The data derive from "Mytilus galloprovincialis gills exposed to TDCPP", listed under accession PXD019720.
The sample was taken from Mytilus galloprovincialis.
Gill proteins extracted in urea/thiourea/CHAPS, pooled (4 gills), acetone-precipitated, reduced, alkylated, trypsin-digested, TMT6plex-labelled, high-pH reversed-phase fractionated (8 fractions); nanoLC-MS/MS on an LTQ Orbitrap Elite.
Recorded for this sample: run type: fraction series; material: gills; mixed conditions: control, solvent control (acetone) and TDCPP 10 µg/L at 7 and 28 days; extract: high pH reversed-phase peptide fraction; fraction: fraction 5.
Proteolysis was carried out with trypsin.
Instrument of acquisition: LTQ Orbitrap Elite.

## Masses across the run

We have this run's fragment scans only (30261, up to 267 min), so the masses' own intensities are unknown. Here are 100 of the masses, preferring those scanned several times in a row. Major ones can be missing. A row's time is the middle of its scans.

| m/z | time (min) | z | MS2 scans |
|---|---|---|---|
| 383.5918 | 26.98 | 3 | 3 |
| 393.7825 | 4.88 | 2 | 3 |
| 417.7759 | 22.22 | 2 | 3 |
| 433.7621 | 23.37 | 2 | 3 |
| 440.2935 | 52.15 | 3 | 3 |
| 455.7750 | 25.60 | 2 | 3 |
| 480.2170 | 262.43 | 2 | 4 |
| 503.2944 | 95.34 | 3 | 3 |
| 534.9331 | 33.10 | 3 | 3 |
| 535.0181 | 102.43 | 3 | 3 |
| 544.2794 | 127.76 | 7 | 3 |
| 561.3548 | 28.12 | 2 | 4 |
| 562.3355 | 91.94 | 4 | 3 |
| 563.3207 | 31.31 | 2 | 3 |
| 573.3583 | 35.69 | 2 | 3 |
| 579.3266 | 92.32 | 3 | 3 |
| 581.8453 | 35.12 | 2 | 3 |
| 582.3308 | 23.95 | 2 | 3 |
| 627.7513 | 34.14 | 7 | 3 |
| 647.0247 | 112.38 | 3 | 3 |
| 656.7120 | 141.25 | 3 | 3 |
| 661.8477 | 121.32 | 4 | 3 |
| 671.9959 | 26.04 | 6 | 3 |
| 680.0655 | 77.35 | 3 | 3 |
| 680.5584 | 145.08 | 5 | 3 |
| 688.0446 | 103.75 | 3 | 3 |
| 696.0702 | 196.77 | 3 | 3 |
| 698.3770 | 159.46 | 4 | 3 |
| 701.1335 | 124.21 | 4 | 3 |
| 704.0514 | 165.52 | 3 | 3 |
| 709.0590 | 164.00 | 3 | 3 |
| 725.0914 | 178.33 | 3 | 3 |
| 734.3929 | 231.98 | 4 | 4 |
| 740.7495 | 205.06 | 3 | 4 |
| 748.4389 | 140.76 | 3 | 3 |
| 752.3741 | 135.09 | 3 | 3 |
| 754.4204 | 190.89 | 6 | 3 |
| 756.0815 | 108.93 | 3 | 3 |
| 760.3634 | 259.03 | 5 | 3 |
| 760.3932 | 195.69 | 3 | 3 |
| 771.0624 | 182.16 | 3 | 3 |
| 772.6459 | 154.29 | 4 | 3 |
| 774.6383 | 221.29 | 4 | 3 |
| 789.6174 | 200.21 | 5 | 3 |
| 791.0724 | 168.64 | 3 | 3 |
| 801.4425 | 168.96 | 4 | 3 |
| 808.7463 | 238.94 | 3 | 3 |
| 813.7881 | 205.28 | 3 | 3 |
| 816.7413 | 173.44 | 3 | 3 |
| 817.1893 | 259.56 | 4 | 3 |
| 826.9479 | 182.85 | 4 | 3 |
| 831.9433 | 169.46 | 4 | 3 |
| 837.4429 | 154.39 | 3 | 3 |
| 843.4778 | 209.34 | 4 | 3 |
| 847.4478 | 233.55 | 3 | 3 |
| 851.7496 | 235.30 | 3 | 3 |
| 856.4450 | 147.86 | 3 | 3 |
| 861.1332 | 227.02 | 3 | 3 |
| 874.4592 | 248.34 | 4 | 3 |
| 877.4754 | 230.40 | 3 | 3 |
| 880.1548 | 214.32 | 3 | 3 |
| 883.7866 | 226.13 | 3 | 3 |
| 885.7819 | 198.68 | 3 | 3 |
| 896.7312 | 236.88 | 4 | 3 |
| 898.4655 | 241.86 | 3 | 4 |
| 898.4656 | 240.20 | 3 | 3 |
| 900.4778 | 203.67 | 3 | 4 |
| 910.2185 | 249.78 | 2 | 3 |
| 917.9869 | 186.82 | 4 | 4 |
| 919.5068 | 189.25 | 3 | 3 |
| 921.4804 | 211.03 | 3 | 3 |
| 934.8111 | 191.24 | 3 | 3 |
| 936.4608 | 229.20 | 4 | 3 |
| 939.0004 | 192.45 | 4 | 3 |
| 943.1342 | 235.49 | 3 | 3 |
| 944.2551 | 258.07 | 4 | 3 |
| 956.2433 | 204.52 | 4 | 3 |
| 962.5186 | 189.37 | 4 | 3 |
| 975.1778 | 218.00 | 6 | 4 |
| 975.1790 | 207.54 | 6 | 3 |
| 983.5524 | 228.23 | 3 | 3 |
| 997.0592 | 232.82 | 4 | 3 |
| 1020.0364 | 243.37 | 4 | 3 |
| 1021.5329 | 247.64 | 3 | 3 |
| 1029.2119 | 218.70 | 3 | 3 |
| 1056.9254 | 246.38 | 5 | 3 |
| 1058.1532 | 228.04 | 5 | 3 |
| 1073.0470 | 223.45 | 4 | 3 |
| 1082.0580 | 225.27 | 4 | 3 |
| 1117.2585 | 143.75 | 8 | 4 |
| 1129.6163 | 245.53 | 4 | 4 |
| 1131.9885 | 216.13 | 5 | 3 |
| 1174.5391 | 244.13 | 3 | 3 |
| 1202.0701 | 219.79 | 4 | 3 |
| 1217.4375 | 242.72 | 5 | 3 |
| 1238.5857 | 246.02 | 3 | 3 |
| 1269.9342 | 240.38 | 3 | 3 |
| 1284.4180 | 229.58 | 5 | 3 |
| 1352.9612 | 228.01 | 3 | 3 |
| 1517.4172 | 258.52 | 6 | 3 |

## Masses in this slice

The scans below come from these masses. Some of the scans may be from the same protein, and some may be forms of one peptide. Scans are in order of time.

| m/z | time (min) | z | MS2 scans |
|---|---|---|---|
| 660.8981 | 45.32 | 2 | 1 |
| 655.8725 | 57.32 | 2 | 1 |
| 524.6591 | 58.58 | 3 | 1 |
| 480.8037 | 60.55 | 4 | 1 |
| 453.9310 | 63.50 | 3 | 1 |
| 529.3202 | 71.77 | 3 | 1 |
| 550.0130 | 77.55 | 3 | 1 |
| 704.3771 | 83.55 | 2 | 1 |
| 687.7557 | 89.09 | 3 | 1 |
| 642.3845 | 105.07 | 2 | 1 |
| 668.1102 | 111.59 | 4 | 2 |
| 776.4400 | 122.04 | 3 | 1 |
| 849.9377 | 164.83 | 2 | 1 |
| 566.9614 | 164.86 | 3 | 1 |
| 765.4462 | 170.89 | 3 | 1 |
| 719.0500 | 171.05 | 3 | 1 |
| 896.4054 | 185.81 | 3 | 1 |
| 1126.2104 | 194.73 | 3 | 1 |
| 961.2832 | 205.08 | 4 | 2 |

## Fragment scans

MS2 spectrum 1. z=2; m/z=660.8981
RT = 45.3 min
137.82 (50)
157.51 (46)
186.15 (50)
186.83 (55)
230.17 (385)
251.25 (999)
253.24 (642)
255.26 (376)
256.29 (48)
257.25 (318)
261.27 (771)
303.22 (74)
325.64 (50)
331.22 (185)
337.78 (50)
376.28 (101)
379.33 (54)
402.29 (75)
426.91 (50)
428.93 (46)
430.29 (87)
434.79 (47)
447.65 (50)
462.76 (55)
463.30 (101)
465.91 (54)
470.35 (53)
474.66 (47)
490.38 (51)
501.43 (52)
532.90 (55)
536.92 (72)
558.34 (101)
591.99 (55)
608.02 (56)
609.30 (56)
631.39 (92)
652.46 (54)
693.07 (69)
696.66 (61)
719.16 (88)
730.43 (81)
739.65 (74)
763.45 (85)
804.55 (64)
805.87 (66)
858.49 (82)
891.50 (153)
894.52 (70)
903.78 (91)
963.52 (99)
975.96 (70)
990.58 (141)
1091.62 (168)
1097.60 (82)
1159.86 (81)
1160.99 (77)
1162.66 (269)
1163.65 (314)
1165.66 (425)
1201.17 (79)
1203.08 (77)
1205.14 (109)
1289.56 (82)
Peak identities:
  376.28 y1
  463.30 y2
  763.45 y5
  891.50 y6
  990.58 y7
  331.22 b1
  430.29 b2
  558.34 b3
  730.43 b5
  858.49 b6
  303.22 a1
  402.29 a2
  230.17 tag ion
Candidate peptides:
  [TMT6plex]-TVQTAQSK[TMT6plex] - 0.90
Protein: Arfaptin (MGAL_10B009913, A0A8B6EKJ7)

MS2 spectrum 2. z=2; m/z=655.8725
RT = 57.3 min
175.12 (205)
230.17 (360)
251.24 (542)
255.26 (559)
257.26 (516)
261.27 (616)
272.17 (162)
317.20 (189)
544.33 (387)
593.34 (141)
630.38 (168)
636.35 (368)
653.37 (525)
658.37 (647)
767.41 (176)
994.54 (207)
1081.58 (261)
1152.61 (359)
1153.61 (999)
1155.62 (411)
Peak identities:
  175.12 y1
  653.37 y6
  767.41 y7
  994.54 y9
  317.20 b1
  544.33 b3
  658.37 b4
  636.35 y6-NH3
  630.38 a4
  230.17 tag ion
Candidate peptides:
  [TMT6plex]-SLNNPPQGVR - 0.90
Protein: Dynein heavy chain, axonemal (MGAL_10B021049, A0A8B6GFB5)

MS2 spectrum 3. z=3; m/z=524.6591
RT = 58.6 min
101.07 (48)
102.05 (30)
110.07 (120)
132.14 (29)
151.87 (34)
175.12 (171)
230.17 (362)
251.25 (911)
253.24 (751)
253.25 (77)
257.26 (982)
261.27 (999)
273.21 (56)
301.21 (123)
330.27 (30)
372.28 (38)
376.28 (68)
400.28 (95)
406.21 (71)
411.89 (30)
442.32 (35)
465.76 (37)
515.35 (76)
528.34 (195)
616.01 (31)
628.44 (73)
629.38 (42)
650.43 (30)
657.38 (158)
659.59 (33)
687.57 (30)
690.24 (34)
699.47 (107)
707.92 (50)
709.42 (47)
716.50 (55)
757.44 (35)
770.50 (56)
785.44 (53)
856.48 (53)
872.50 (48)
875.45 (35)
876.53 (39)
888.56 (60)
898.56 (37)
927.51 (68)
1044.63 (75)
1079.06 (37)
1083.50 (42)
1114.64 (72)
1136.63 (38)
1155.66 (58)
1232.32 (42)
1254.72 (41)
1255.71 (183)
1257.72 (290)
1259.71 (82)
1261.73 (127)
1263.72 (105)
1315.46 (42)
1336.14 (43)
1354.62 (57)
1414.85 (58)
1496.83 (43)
Peak identities:
  175.12 y1
  716.50 y4
  1044.63 y7
  301.21 b1
  400.28 b2
  528.34 b3
  657.38 b4
  785.44 b5
  856.48 b6
  927.51 b7
  515.35 y2-NH3
  628.44 y3-NH3
  699.47 y4-NH3
  770.50 y5-NH3
  898.56 y6-NH3
  1155.66 y8-NH3
  273.21 a1
  372.28 a2
  629.38 a4
  757.44 a5
  101.07 imm(Q)
  102.05 imm(E)
  230.17 tag ion
Candidate peptides:
  [TMT6plex]-AVQEQAALK[TMT6plex]R - 0.99
Protein: Ion transport domain-containing protein (MGAL_10B009015, A0A8B6GIP7)

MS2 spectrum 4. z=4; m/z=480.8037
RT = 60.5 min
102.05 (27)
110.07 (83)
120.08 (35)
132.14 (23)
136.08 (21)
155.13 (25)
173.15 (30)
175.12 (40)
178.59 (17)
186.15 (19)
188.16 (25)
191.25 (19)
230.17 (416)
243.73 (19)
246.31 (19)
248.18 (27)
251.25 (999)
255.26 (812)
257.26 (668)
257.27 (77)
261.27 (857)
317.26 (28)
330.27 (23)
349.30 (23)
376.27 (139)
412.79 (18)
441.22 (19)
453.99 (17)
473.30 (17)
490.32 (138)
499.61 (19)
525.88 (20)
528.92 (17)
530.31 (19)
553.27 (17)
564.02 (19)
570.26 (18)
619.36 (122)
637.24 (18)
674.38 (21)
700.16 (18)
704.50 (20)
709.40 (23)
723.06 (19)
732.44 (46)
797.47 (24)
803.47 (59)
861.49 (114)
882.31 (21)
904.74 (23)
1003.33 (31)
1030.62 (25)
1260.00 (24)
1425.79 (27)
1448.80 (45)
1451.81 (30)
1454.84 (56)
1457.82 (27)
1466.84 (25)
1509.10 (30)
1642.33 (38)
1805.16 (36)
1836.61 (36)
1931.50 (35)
Peak identities:
  376.27 y1
  490.32 y2
  619.36 y3
  732.44 y4
  861.49 y5
  473.30 y2-NH3
  102.05 imm(E)
  230.17 tag ion
Candidate peptides:
  [TMT6plex]-K[TMT6plex]K[TMT6plex]DELENK[TMT6plex] - 0.90
Protein: Dynein heavy chain, axonemal (MGAL_10B021049, A0A8B6GFB5)

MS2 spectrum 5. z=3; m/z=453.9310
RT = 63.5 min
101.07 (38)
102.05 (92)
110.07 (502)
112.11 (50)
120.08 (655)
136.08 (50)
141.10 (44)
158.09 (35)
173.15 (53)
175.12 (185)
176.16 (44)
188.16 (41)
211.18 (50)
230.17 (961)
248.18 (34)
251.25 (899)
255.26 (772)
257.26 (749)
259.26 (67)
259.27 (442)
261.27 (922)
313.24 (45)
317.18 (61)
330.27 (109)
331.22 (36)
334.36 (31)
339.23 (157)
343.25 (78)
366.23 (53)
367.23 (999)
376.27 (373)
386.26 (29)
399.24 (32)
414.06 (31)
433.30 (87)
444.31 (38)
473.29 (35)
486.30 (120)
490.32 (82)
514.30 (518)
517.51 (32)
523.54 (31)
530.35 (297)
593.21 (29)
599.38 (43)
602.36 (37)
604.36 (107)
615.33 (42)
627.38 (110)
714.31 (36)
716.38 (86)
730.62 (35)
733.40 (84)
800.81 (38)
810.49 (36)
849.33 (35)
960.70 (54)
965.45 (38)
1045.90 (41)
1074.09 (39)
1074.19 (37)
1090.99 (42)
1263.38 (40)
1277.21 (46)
Peak identities:
  376.27 y1
  490.32 y2
  604.36 y3
  733.40 y4
  367.23 b1
  514.30 b2
  627.38 b3
  473.29 y2-NH3
  716.38 y4-NH3
  339.23 a1
  486.30 a2
  599.38 a3
  102.05 imm(E)
  110.07 imm(H)
  120.08 imm(F)
  230.17 tag ion
Candidate peptides:
  [TMT6plex]-HFLENNK[TMT6plex] - 0.85
Protein: Annexin (MGAL_10B023205, A0A8B6D3G0)

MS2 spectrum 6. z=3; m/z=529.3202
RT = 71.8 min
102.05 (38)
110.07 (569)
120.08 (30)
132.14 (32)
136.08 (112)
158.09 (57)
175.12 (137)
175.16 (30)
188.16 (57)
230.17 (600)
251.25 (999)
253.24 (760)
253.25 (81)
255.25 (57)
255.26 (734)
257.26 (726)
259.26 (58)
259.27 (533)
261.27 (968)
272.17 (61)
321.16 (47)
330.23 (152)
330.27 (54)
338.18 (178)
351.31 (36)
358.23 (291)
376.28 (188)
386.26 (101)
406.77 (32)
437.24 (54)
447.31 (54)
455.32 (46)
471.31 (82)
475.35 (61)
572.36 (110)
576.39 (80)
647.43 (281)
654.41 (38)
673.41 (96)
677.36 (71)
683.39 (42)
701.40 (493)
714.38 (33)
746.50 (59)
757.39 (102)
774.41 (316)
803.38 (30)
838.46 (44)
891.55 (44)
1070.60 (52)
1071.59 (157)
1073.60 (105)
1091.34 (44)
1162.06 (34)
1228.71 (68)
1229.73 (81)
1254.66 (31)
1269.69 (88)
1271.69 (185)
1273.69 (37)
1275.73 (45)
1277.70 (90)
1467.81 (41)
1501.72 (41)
Peak identities:
  175.12 y1
  338.18 y2
  677.36 y5
  774.41 y6
  358.23 b1
  406.77 b3^2+
  158.09 y1-NH3
  321.16 y2-NH3
  757.39 y6-NH3
  330.23 a1
  102.05 imm(E)
  136.08 imm(Y)
  230.17 tag ion
Candidate peptides:
  [TMT6plex]-QPK[TMT6plex]PPIEYR - 0.90
Protein: Ion transport domain-containing protein (MGAL_10B009015, A0A8B6GIP7)

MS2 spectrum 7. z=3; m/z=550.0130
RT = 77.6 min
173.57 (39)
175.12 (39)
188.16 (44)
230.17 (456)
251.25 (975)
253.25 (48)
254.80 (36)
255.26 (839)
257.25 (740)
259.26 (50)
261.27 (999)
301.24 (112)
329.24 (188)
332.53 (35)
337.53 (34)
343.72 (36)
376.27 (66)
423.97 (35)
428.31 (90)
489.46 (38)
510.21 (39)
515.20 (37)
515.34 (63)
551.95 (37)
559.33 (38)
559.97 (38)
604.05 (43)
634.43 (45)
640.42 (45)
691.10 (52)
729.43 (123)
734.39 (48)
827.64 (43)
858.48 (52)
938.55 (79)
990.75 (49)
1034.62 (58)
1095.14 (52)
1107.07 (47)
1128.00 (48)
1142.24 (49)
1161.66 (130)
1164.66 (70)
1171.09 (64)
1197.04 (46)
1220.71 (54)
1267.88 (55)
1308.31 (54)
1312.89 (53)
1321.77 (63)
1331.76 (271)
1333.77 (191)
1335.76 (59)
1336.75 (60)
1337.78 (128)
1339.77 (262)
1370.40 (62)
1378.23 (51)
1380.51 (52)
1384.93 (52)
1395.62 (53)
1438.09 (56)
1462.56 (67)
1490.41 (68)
Peak identities:
  376.27 y1
  1034.62 y5
  1220.71 y7
  329.24 b1
  428.31 b2
  515.34 b3
  729.43 b5
  858.48 b6
  301.24 a1
  230.17 tag ion
Candidate peptides:
  [TMT6plex]-VVSVDEGK[TMT6plex]K[TMT6plex] - 0.90
Protein: Ras homolog enriched in brain (MGAL_10B022496, A0A8B6BFI8)

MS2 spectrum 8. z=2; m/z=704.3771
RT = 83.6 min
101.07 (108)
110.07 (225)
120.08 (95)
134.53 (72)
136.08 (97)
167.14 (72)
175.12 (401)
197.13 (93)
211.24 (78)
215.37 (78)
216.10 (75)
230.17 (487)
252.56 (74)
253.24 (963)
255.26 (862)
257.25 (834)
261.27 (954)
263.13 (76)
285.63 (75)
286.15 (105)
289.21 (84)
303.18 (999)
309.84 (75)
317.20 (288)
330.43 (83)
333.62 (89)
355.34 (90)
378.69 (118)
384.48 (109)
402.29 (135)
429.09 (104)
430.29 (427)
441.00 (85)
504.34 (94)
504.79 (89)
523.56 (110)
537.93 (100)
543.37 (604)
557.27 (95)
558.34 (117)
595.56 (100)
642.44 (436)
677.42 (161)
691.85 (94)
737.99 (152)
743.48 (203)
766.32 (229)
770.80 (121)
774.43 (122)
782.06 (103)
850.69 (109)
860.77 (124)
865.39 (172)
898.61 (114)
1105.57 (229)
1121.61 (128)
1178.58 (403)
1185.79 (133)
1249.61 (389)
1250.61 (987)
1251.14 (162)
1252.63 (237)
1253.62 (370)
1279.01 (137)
Peak identities:
  175.12 y1
  303.18 y2
  766.32 y6
  865.39 y7
  317.20 b1
  430.29 b2
  543.37 b3
  642.44 b4
  743.48 b5
  1105.57 b8
  286.15 y2-NH3
  289.21 a1
  402.29 a2
  101.07 imm(Q)
  230.17 tag ion
Candidate peptides:
  [TMT6plex]-SLIVTC[Carbamidomethyl]SDQR - 0.99
Protein: Tripartite motif-containing protein 2/3 (MGAL_10B088142, A0A8B6EQ81)

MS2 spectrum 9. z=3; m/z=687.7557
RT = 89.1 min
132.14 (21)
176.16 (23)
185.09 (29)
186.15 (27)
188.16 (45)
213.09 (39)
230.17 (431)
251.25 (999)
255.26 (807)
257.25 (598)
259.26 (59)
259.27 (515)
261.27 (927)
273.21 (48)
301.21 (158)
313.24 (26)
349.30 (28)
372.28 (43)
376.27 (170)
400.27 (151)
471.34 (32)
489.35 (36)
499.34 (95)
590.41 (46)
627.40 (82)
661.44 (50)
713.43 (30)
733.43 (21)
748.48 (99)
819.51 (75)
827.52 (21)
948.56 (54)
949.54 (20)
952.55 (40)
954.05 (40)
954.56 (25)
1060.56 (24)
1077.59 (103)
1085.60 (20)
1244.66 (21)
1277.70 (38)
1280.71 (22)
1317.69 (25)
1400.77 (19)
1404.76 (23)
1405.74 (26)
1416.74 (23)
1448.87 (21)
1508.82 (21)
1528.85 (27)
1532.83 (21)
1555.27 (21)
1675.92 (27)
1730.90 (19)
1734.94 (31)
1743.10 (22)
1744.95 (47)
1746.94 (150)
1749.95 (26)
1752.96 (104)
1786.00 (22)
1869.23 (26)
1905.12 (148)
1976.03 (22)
Peak identities:
  376.27 y1
  489.35 y2
  590.41 y3
  661.44 y4
  748.48 y5
  819.51 y6
  948.56 y7
  1077.59 y8
  301.21 b1
  400.27 b2
  499.34 b3
  627.40 b4
  273.21 a1
  372.28 a2
  471.34 a3
  230.17 tag ion
Candidate peptides:
  [TMT6plex]-AVVQK[TMT6plex]EEASATIK[TMT6plex] - 0.99
Protein: Dynein heavy chain, axonemal (MGAL_10B021049, A0A8B6GFB5)

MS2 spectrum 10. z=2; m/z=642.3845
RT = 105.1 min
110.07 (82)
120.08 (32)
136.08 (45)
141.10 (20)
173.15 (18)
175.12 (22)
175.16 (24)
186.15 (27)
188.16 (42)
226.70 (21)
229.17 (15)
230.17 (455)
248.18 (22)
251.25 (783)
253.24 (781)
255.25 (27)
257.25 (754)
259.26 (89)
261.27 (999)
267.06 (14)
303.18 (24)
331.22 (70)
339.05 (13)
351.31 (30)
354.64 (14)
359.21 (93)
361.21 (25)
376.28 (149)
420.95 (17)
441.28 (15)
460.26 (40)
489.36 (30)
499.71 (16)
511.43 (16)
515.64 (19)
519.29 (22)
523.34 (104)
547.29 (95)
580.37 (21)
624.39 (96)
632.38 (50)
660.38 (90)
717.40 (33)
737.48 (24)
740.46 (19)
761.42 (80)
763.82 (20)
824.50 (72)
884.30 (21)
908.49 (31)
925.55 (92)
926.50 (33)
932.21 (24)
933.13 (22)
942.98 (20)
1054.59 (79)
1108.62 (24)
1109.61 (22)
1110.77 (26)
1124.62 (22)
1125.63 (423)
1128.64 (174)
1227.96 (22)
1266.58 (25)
Peak identities:
  376.28 y1
  523.34 y2
  624.39 y3
  737.48 y4
  824.50 y5
  925.55 y6
  359.21 b1
  460.26 b2
  547.29 b3
  660.38 b4
  761.42 b5
  908.49 b6
  331.22 a1
  519.29 a3
  632.38 a4
  120.08 imm(F)
  230.17 tag ion
Candidate peptides:
  [TMT6plex]-ETSLTFK[TMT6plex] - 0.99
Protein: ATP-binding cassette, sub-family E, member 1 (MGAL_10B079563, A0A8B6BLR4)

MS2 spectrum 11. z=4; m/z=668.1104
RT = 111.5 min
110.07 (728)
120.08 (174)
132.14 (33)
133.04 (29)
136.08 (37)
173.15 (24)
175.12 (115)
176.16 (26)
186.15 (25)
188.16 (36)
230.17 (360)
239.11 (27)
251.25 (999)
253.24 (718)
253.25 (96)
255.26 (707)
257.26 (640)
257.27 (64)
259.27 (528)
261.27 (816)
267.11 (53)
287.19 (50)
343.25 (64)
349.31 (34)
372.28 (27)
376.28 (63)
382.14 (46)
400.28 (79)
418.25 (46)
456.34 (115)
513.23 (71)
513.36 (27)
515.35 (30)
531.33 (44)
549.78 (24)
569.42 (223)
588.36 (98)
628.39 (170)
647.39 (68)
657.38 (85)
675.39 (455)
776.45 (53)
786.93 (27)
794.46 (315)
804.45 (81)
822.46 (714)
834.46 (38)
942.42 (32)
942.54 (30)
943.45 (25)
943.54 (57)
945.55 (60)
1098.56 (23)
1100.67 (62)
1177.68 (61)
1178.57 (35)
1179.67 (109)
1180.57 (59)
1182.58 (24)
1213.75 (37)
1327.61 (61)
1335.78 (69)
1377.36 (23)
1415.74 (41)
Peak identities:
  175.12 y1
  794.46 y4
  1098.56 y7
  549.78 y7^2+
  1327.61 y9
  287.19 b1
  400.28 b2
  513.36 b3
  628.39 b4
  1100.67 b6
  1213.75 b7
  515.35 y2-NH3
  834.46 y5-NH3
  372.28 a2
  120.08 imm(F)
  133.04 imm(C(cam))
  230.17 tag ion
Candidate peptides:
  [TMT6plex]-GLIDK[TMT6plex]DIENDC[Carbamidomethyl]SGDFK[TMT6plex]R - 0.90
Protein: Annexin (MGAL_10B023205, A0A8B6D3G0)

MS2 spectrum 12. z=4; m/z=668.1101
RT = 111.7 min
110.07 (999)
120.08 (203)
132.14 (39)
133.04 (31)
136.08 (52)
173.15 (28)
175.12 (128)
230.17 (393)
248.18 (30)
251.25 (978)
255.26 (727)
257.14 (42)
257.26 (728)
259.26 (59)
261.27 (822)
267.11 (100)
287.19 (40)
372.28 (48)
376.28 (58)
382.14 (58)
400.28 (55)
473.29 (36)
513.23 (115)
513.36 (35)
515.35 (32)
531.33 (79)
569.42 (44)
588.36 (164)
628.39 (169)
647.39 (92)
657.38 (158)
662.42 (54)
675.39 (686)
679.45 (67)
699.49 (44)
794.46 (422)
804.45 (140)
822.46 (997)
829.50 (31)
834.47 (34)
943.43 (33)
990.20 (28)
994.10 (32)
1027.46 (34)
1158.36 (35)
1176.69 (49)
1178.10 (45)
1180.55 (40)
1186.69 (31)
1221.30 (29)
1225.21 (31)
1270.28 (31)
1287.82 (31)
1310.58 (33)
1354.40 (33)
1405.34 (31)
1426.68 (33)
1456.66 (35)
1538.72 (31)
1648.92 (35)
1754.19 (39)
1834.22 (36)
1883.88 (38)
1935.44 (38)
The same precursor as scan 11 and at about the same time. Recurring here: scan 11's b1, b2, b3, b4, y1 and y4.
Peak identities:
  175.12 y1
  679.45 y3
  794.46 y4
  1456.66 y10
  287.19 b1
  400.28 b2
  513.36 b3
  628.39 b4
  515.35 y2-NH3
  662.42 y3-NH3
  834.47 y5-NH3
  1310.58 y9-NH3
  372.28 a2
  120.08 imm(F)
  133.04 imm(C(cam))
  230.17 tag ion
Candidate peptides:
  [TMT6plex]-GLIDK[TMT6plex]DIENDC[Carbamidomethyl]SGDFK[TMT6plex]R - 0.90
Protein: Annexin (MGAL_10B023205, A0A8B6D3G0)

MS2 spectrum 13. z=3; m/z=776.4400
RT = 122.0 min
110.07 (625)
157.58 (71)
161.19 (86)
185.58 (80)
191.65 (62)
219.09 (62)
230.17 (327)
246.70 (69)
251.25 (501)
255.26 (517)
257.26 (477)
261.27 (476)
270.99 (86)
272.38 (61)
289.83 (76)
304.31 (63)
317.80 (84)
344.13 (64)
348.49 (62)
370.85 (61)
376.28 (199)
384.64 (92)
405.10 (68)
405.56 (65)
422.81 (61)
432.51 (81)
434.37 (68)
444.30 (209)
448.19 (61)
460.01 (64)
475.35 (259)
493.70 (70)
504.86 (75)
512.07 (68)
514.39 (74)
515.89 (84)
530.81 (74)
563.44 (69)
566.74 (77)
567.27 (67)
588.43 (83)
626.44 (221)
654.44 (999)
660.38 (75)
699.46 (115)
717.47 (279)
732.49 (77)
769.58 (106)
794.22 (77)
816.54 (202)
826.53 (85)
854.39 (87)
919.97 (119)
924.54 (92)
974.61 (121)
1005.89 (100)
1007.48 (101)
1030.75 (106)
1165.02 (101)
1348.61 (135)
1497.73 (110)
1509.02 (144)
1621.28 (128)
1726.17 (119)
Peak identities:
  376.28 y1
  475.35 y2
  588.43 y3
  717.47 y4
  816.54 y5
  974.61 y7
  444.30 b2
  654.44 b4
  699.46 y4-H2O
  626.44 a4
  110.07 imm(H)
  230.17 tag ion
Candidate peptides:
  [TMT6plex]-LTPLHC[Carbamidomethyl]ATTEGTVEIVK[TMT6plex] - 0.99
Protein: Ion transport domain-containing protein (MGAL_10B009015, A0A8B6GIP7)

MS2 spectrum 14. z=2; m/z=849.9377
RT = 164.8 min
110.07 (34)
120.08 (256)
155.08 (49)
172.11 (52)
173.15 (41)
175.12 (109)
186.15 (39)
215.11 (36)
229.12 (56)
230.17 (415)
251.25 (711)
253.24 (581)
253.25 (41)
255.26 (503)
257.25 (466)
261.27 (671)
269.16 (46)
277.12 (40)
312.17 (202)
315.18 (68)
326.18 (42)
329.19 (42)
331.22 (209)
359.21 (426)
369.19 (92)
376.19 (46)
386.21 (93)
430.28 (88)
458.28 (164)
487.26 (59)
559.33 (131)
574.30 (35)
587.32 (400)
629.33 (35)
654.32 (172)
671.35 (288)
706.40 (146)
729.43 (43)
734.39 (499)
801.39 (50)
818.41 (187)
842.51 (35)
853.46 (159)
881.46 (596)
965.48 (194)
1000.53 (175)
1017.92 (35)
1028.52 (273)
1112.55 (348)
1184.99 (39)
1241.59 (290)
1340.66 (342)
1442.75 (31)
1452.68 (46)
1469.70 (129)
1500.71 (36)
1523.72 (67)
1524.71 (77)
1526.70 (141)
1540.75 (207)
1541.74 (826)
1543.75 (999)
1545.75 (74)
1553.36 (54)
Peak identities:
  175.12 y1
  329.19 y3
  386.21 y4
  487.26 y5
  574.30 y6
  671.35 y7
  818.41 y8
  965.48 y9
  1112.55 y10
  1241.59 y11
  1340.66 y12
  359.21 b1
  458.28 b2
  587.32 b3
  734.39 b4
  881.46 b5
  1028.52 b6
  215.11 y2-NH3
  312.17 y3-NH3
  369.19 y4-NH3
  654.32 y7-NH3
  801.39 y8-NH3
  331.22 a1
  430.28 a2
  559.33 a3
  706.40 a4
  853.46 a5
  1000.53 a6
  155.08 int GP
  229.12 int VE
  277.12 int EF
  376.19 int VEF
  120.08 imm(F)
  230.17 tag ion
Candidate peptides:
  [TMT6plex]-EVEFFFPSTGPGR - 0.99
Protein: Nucleoside-diphosphate kinase (MGAL_10B068071, A0A8B6C6M3)

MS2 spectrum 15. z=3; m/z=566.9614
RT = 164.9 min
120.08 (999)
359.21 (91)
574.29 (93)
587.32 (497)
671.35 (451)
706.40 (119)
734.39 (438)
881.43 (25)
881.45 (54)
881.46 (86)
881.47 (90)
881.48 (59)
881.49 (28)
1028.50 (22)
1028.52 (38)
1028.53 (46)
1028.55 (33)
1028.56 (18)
The same neutral mass as scan 14, at another charge and at about the same time. The peaks in common include scan 14's b1, b3, b4, b5, b6, y6 and y7.
Peak identities:
  574.29 y6
  671.35 y7
  359.21 b1
  587.32 b3
  734.39 b4
  881.46 b5
  1028.53 b6
  706.40 a4
  120.08 imm(F)
Candidate peptides:
  [TMT6plex]-EVEFFFPSTGPGR - 0.99
Protein: Nucleoside-diphosphate kinase (MGAL_10B068071, A0A8B6C6M3)

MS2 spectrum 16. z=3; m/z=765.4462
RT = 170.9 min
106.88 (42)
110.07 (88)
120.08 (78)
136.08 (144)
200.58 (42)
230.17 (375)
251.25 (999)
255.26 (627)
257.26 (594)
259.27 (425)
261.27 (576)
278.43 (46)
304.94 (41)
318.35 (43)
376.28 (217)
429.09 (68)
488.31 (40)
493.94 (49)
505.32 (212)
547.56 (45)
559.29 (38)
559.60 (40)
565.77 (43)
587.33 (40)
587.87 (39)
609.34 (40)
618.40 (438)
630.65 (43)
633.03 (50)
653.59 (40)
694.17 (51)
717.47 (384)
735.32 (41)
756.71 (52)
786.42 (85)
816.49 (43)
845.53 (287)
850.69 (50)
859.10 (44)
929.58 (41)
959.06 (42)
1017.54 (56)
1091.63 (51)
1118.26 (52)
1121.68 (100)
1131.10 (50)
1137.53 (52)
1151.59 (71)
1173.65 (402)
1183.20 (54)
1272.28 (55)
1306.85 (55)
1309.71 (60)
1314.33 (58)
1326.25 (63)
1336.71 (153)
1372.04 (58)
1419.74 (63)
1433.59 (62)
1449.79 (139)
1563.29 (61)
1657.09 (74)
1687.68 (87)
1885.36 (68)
Peak identities:
  376.28 y1
  505.32 y2
  618.40 y3
  717.47 y4
  845.53 y5
  1121.68 y7
  816.49 b3
  929.58 b4
  1173.65 b6
  587.33 b6^2+
  1336.71 b7
  136.08 imm(Y)
  230.17 tag ion
Candidate peptides:
  [TMT6plex]-DK[TMT6plex]NLEDYIQVLEK[TMT6plex] - 0.99
Protein: Dynein heavy chain, axonemal (MGAL_10B021049, A0A8B6GFB5)

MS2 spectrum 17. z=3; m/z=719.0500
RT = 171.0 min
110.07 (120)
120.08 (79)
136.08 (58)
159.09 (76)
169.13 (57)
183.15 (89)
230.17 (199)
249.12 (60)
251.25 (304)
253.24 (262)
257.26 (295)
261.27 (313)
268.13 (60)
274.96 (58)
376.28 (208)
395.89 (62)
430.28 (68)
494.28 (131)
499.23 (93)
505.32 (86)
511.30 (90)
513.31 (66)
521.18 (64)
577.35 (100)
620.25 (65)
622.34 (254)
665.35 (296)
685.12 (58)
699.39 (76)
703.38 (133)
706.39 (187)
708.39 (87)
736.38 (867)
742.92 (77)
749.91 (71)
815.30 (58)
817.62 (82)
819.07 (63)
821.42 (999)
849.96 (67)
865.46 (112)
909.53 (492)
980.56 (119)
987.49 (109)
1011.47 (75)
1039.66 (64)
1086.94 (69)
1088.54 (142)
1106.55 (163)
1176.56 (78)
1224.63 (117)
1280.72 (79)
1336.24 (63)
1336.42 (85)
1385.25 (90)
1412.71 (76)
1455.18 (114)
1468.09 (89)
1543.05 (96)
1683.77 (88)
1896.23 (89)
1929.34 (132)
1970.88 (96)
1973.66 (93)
Peak identities:
  376.28 y1
  505.32 y2
  665.35 y3
  865.46 y5
  430.28 b2
  577.35 b3
  706.39 b4
  821.42 b5
  1106.55 b8
  987.49 b7-H2O
  1088.54 b8-H2O
  120.08 imm(F)
  230.17 tag ion
Candidate peptides:
  [TMT6plex]-SLFEDPSTLASIC[Carbamidomethyl]EK[TMT6plex] - 0.99
Protein: Exportin-2 (MGAL_10B051738, A0A8B6FRK3)
Another precursor seems to contribute: [TMT6plex]-TYQNPVEDAPLWQLPR, charge 3, m/z 719.38; its peaks: b2 494.28, y4 513.31, b3 622.34, y5 699.39, b4 736.38, y7 909.53, y10 1224.63

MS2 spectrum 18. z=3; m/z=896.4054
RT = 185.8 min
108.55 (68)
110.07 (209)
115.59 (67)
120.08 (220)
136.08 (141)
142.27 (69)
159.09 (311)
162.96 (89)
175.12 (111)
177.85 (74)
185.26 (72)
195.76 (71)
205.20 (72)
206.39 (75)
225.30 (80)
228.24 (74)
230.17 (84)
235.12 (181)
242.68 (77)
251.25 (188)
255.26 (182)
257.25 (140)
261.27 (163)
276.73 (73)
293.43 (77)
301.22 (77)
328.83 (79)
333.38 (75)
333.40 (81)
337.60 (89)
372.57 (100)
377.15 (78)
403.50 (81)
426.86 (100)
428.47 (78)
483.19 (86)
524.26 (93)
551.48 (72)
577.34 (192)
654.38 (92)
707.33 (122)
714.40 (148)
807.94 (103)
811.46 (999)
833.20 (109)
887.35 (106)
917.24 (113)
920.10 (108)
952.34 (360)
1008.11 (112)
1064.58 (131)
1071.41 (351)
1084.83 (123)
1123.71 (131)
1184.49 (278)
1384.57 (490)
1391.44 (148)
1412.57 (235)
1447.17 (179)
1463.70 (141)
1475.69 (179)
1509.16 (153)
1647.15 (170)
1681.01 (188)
Peak identities:
  175.12 y1
  577.34 y5
  714.40 y6
  811.46 y7
  952.34 b7
  1412.57 b11
  524.26 int PHAAF
  110.07 imm(H)
  120.08 imm(F)
  136.08 imm(Y)
  159.09 imm(W)
Candidate peptides:
  [Acetyl]-GEEDRYC[Carbamidomethyl]FIAEWYDPHAAFIR - 0.90
Protein: Nucleoside-diphosphate kinase (MGAL_10B068071, A0A8B6C6M3)

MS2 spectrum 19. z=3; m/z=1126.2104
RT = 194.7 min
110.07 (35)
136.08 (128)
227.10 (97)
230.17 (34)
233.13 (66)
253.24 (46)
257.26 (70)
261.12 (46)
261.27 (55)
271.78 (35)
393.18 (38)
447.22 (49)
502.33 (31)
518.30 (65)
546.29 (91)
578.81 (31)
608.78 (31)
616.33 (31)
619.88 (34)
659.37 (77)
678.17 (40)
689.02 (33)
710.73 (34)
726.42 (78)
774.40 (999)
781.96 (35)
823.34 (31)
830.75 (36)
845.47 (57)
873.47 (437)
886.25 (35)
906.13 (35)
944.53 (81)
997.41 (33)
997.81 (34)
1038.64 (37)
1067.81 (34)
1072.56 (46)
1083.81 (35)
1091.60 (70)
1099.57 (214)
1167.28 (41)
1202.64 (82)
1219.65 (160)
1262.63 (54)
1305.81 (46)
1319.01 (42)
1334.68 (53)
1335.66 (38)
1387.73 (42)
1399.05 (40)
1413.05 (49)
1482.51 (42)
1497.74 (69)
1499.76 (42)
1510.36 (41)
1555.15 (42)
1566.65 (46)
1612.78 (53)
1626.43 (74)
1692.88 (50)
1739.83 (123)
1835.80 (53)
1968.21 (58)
Peak identities:
  502.33 y4
  726.42 y6
  944.53 y8
  1091.60 y9
  1219.65 y10
  1334.68 y11
  1497.74 y12
  447.22 b2
  546.29 b3
  659.37 b4
  774.40 b5
  873.47 b6
  1099.57 b8
  1262.63 b9
  1202.64 y10-NH3
  518.30 a3
  845.47 a6
  227.10 int PE
  233.13 int YP-CO
  261.12 int YP
  110.07 imm(H)
  136.08 imm(Y)
  230.17 tag ion
Candidate peptides:
  [TMT6plex]-GC[Carbamidomethyl]VLDVPEYPYDQNYDQFAFHSLLTR - 0.99
Protein: Dynein heavy chain, axonemal (MGAL_10B021049, A0A8B6GFB5)

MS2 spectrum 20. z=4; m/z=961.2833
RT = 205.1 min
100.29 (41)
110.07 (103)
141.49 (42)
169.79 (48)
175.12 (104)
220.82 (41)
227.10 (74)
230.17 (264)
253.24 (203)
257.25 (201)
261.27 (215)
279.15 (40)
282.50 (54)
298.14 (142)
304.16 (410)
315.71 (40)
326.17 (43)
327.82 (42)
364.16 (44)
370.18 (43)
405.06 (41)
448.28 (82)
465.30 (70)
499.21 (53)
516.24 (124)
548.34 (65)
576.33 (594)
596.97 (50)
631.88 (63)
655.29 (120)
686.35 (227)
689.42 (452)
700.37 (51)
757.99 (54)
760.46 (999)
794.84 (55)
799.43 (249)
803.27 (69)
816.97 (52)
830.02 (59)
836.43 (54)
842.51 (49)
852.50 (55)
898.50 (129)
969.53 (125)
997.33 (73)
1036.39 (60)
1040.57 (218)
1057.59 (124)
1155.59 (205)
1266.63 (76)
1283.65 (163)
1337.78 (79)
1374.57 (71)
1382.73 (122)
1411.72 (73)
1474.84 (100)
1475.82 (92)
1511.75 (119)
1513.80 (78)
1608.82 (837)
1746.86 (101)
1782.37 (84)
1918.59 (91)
Peak identities:
  175.12 y1
  304.16 y2
  516.24 y4
  686.35 y6
  799.43 y7
  898.50 y8
  969.53 y9
  1040.57 y10
  1155.59 y11
  1283.65 y12
  1382.73 y13
  1608.82 y15
  448.28 b2
  576.33 b3
  689.42 b4
  760.46 b5
  1057.59 b8
  1513.80 b12
  499.21 y4-NH3
  1266.63 y12-NH3
  548.34 a3
  227.10 int PE
  298.14 int PAE
  326.17 int PEV
  364.16 int HPE
  655.29 int PAELED
  110.07 imm(H)
  230.17 tag ion
Candidate peptides:
  [TMT6plex]-AFQIAPAELEDVLLK[TMT6plex]HPEVQDAAVIGIPDER - 0.99
Protein: Uncharacterized protein (MGAL_10B016429, A0A8B6CE69)

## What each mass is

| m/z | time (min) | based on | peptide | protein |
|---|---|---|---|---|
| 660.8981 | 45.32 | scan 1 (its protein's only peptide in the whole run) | [TMT6plex]-TVQTAQSK[TMT6plex] | Arfaptin (A0A8B6EKJ7) (rests on one peptide) |
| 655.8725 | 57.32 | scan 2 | [TMT6plex]-SLNNPPQGVR | Dynein heavy chain, axonemal (A0A8B6GFB5) |
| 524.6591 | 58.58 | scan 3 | [TMT6plex]-AVQEQAALK[TMT6plex]R | Ion transport domain-containing protein (A0A8B6GIP7) |
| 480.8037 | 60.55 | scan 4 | [TMT6plex]-K[TMT6plex]K[TMT6plex]DELENK[TMT6plex] | Dynein heavy chain, axonemal (A0A8B6GFB5) |
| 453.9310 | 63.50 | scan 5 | [TMT6plex]-HFLENNK[TMT6plex] | Annexin (A0A8B6D3G0) |
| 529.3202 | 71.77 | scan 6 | [TMT6plex]-QPK[TMT6plex]PPIEYR | Ion transport domain-containing protein (A0A8B6GIP7) |
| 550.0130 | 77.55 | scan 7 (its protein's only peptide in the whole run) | [TMT6plex]-VVSVDEGK[TMT6plex]K[TMT6plex] | Ras homolog enriched in brain (A0A8B6BFI8) (rests on one peptide) |
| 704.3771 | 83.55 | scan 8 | [TMT6plex]-SLIVTC[Carbamidomethyl]SDQR | Tripartite motif-containing protein 2/3 (A0A8B6EQ81) |
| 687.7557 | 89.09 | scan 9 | [TMT6plex]-AVVQK[TMT6plex]EEASATIK[TMT6plex] | Dynein heavy chain, axonemal (A0A8B6GFB5) |
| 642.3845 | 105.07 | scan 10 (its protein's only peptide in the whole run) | [TMT6plex]-ETSLTFK[TMT6plex] | ATP-binding cassette, sub-family E, member 1 (A0A8B6BLR4) (rests on one peptide) |
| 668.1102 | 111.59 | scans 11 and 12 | [TMT6plex]-GLIDK[TMT6plex]DIENDC[Carbamidomethyl]SGDFK[TMT6plex]R | Annexin (A0A8B6D3G0) |
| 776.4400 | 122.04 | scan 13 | [TMT6plex]-LTPLHC[Carbamidomethyl]ATTEGTVEIVK[TMT6plex] | Ion transport domain-containing protein (A0A8B6GIP7) |
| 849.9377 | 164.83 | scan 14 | [TMT6plex]-EVEFFFPSTGPGR | Nucleoside-diphosphate kinase (A0A8B6C6M3) |
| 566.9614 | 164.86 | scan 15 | [TMT6plex]-EVEFFFPSTGPGR | Nucleoside-diphosphate kinase (A0A8B6C6M3) |
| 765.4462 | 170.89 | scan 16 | [TMT6plex]-DK[TMT6plex]NLEDYIQVLEK[TMT6plex] | Dynein heavy chain, axonemal (A0A8B6GFB5) |
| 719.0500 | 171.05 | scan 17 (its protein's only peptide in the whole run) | [TMT6plex]-SLFEDPSTLASIC[Carbamidomethyl]EK[TMT6plex] | Exportin-2 (A0A8B6FRK3) (rests on one peptide) |
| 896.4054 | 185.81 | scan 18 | [Acetyl]-GEEDRYC[Carbamidomethyl]FIAEWYDPHAAFIR | Nucleoside-diphosphate kinase (A0A8B6C6M3) |
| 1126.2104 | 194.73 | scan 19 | [TMT6plex]-GC[Carbamidomethyl]VLDVPEYPYDQNYDQFAFHSLLTR | Dynein heavy chain, axonemal (A0A8B6GFB5) |
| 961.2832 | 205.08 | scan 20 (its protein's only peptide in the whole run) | [TMT6plex]-AFQIAPAELEDVLLK[TMT6plex]HPEVQDAAVIGIPDER | Uncharacterized protein (A0A8B6CE69) (rests on one peptide) |

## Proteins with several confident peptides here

- Scans 2, 4, 9, 16 and 19: 5 peptides of Dynein heavy chain, axonemal (MGAL_10B021049, A0A8B6GFB5). These scans cover residues 371-383, 426-451, 2838-2850, 2892-2901 and 3053-3060 of its 3088 residues.
- Scans 3, 6 and 13: 3 peptides of Ion transport domain-containing protein (MGAL_10B009015, A0A8B6GIP7). These scans cover residues 340-356, 470-478 and 1150-1159 of its 1222 residues.
- Scans 5, 11 and 12: 2 peptides of Annexin (MGAL_10B023205, A0A8B6D3G0). These scans cover residues 195-211 and 374-380 of its 406 residues.
- Scans 14, 15 and 18: 2 peptides of Nucleoside-diphosphate kinase (MGAL_10B068071, A0A8B6C6M3). These scans cover residues 2-22 and 218-230 of its 378 residues.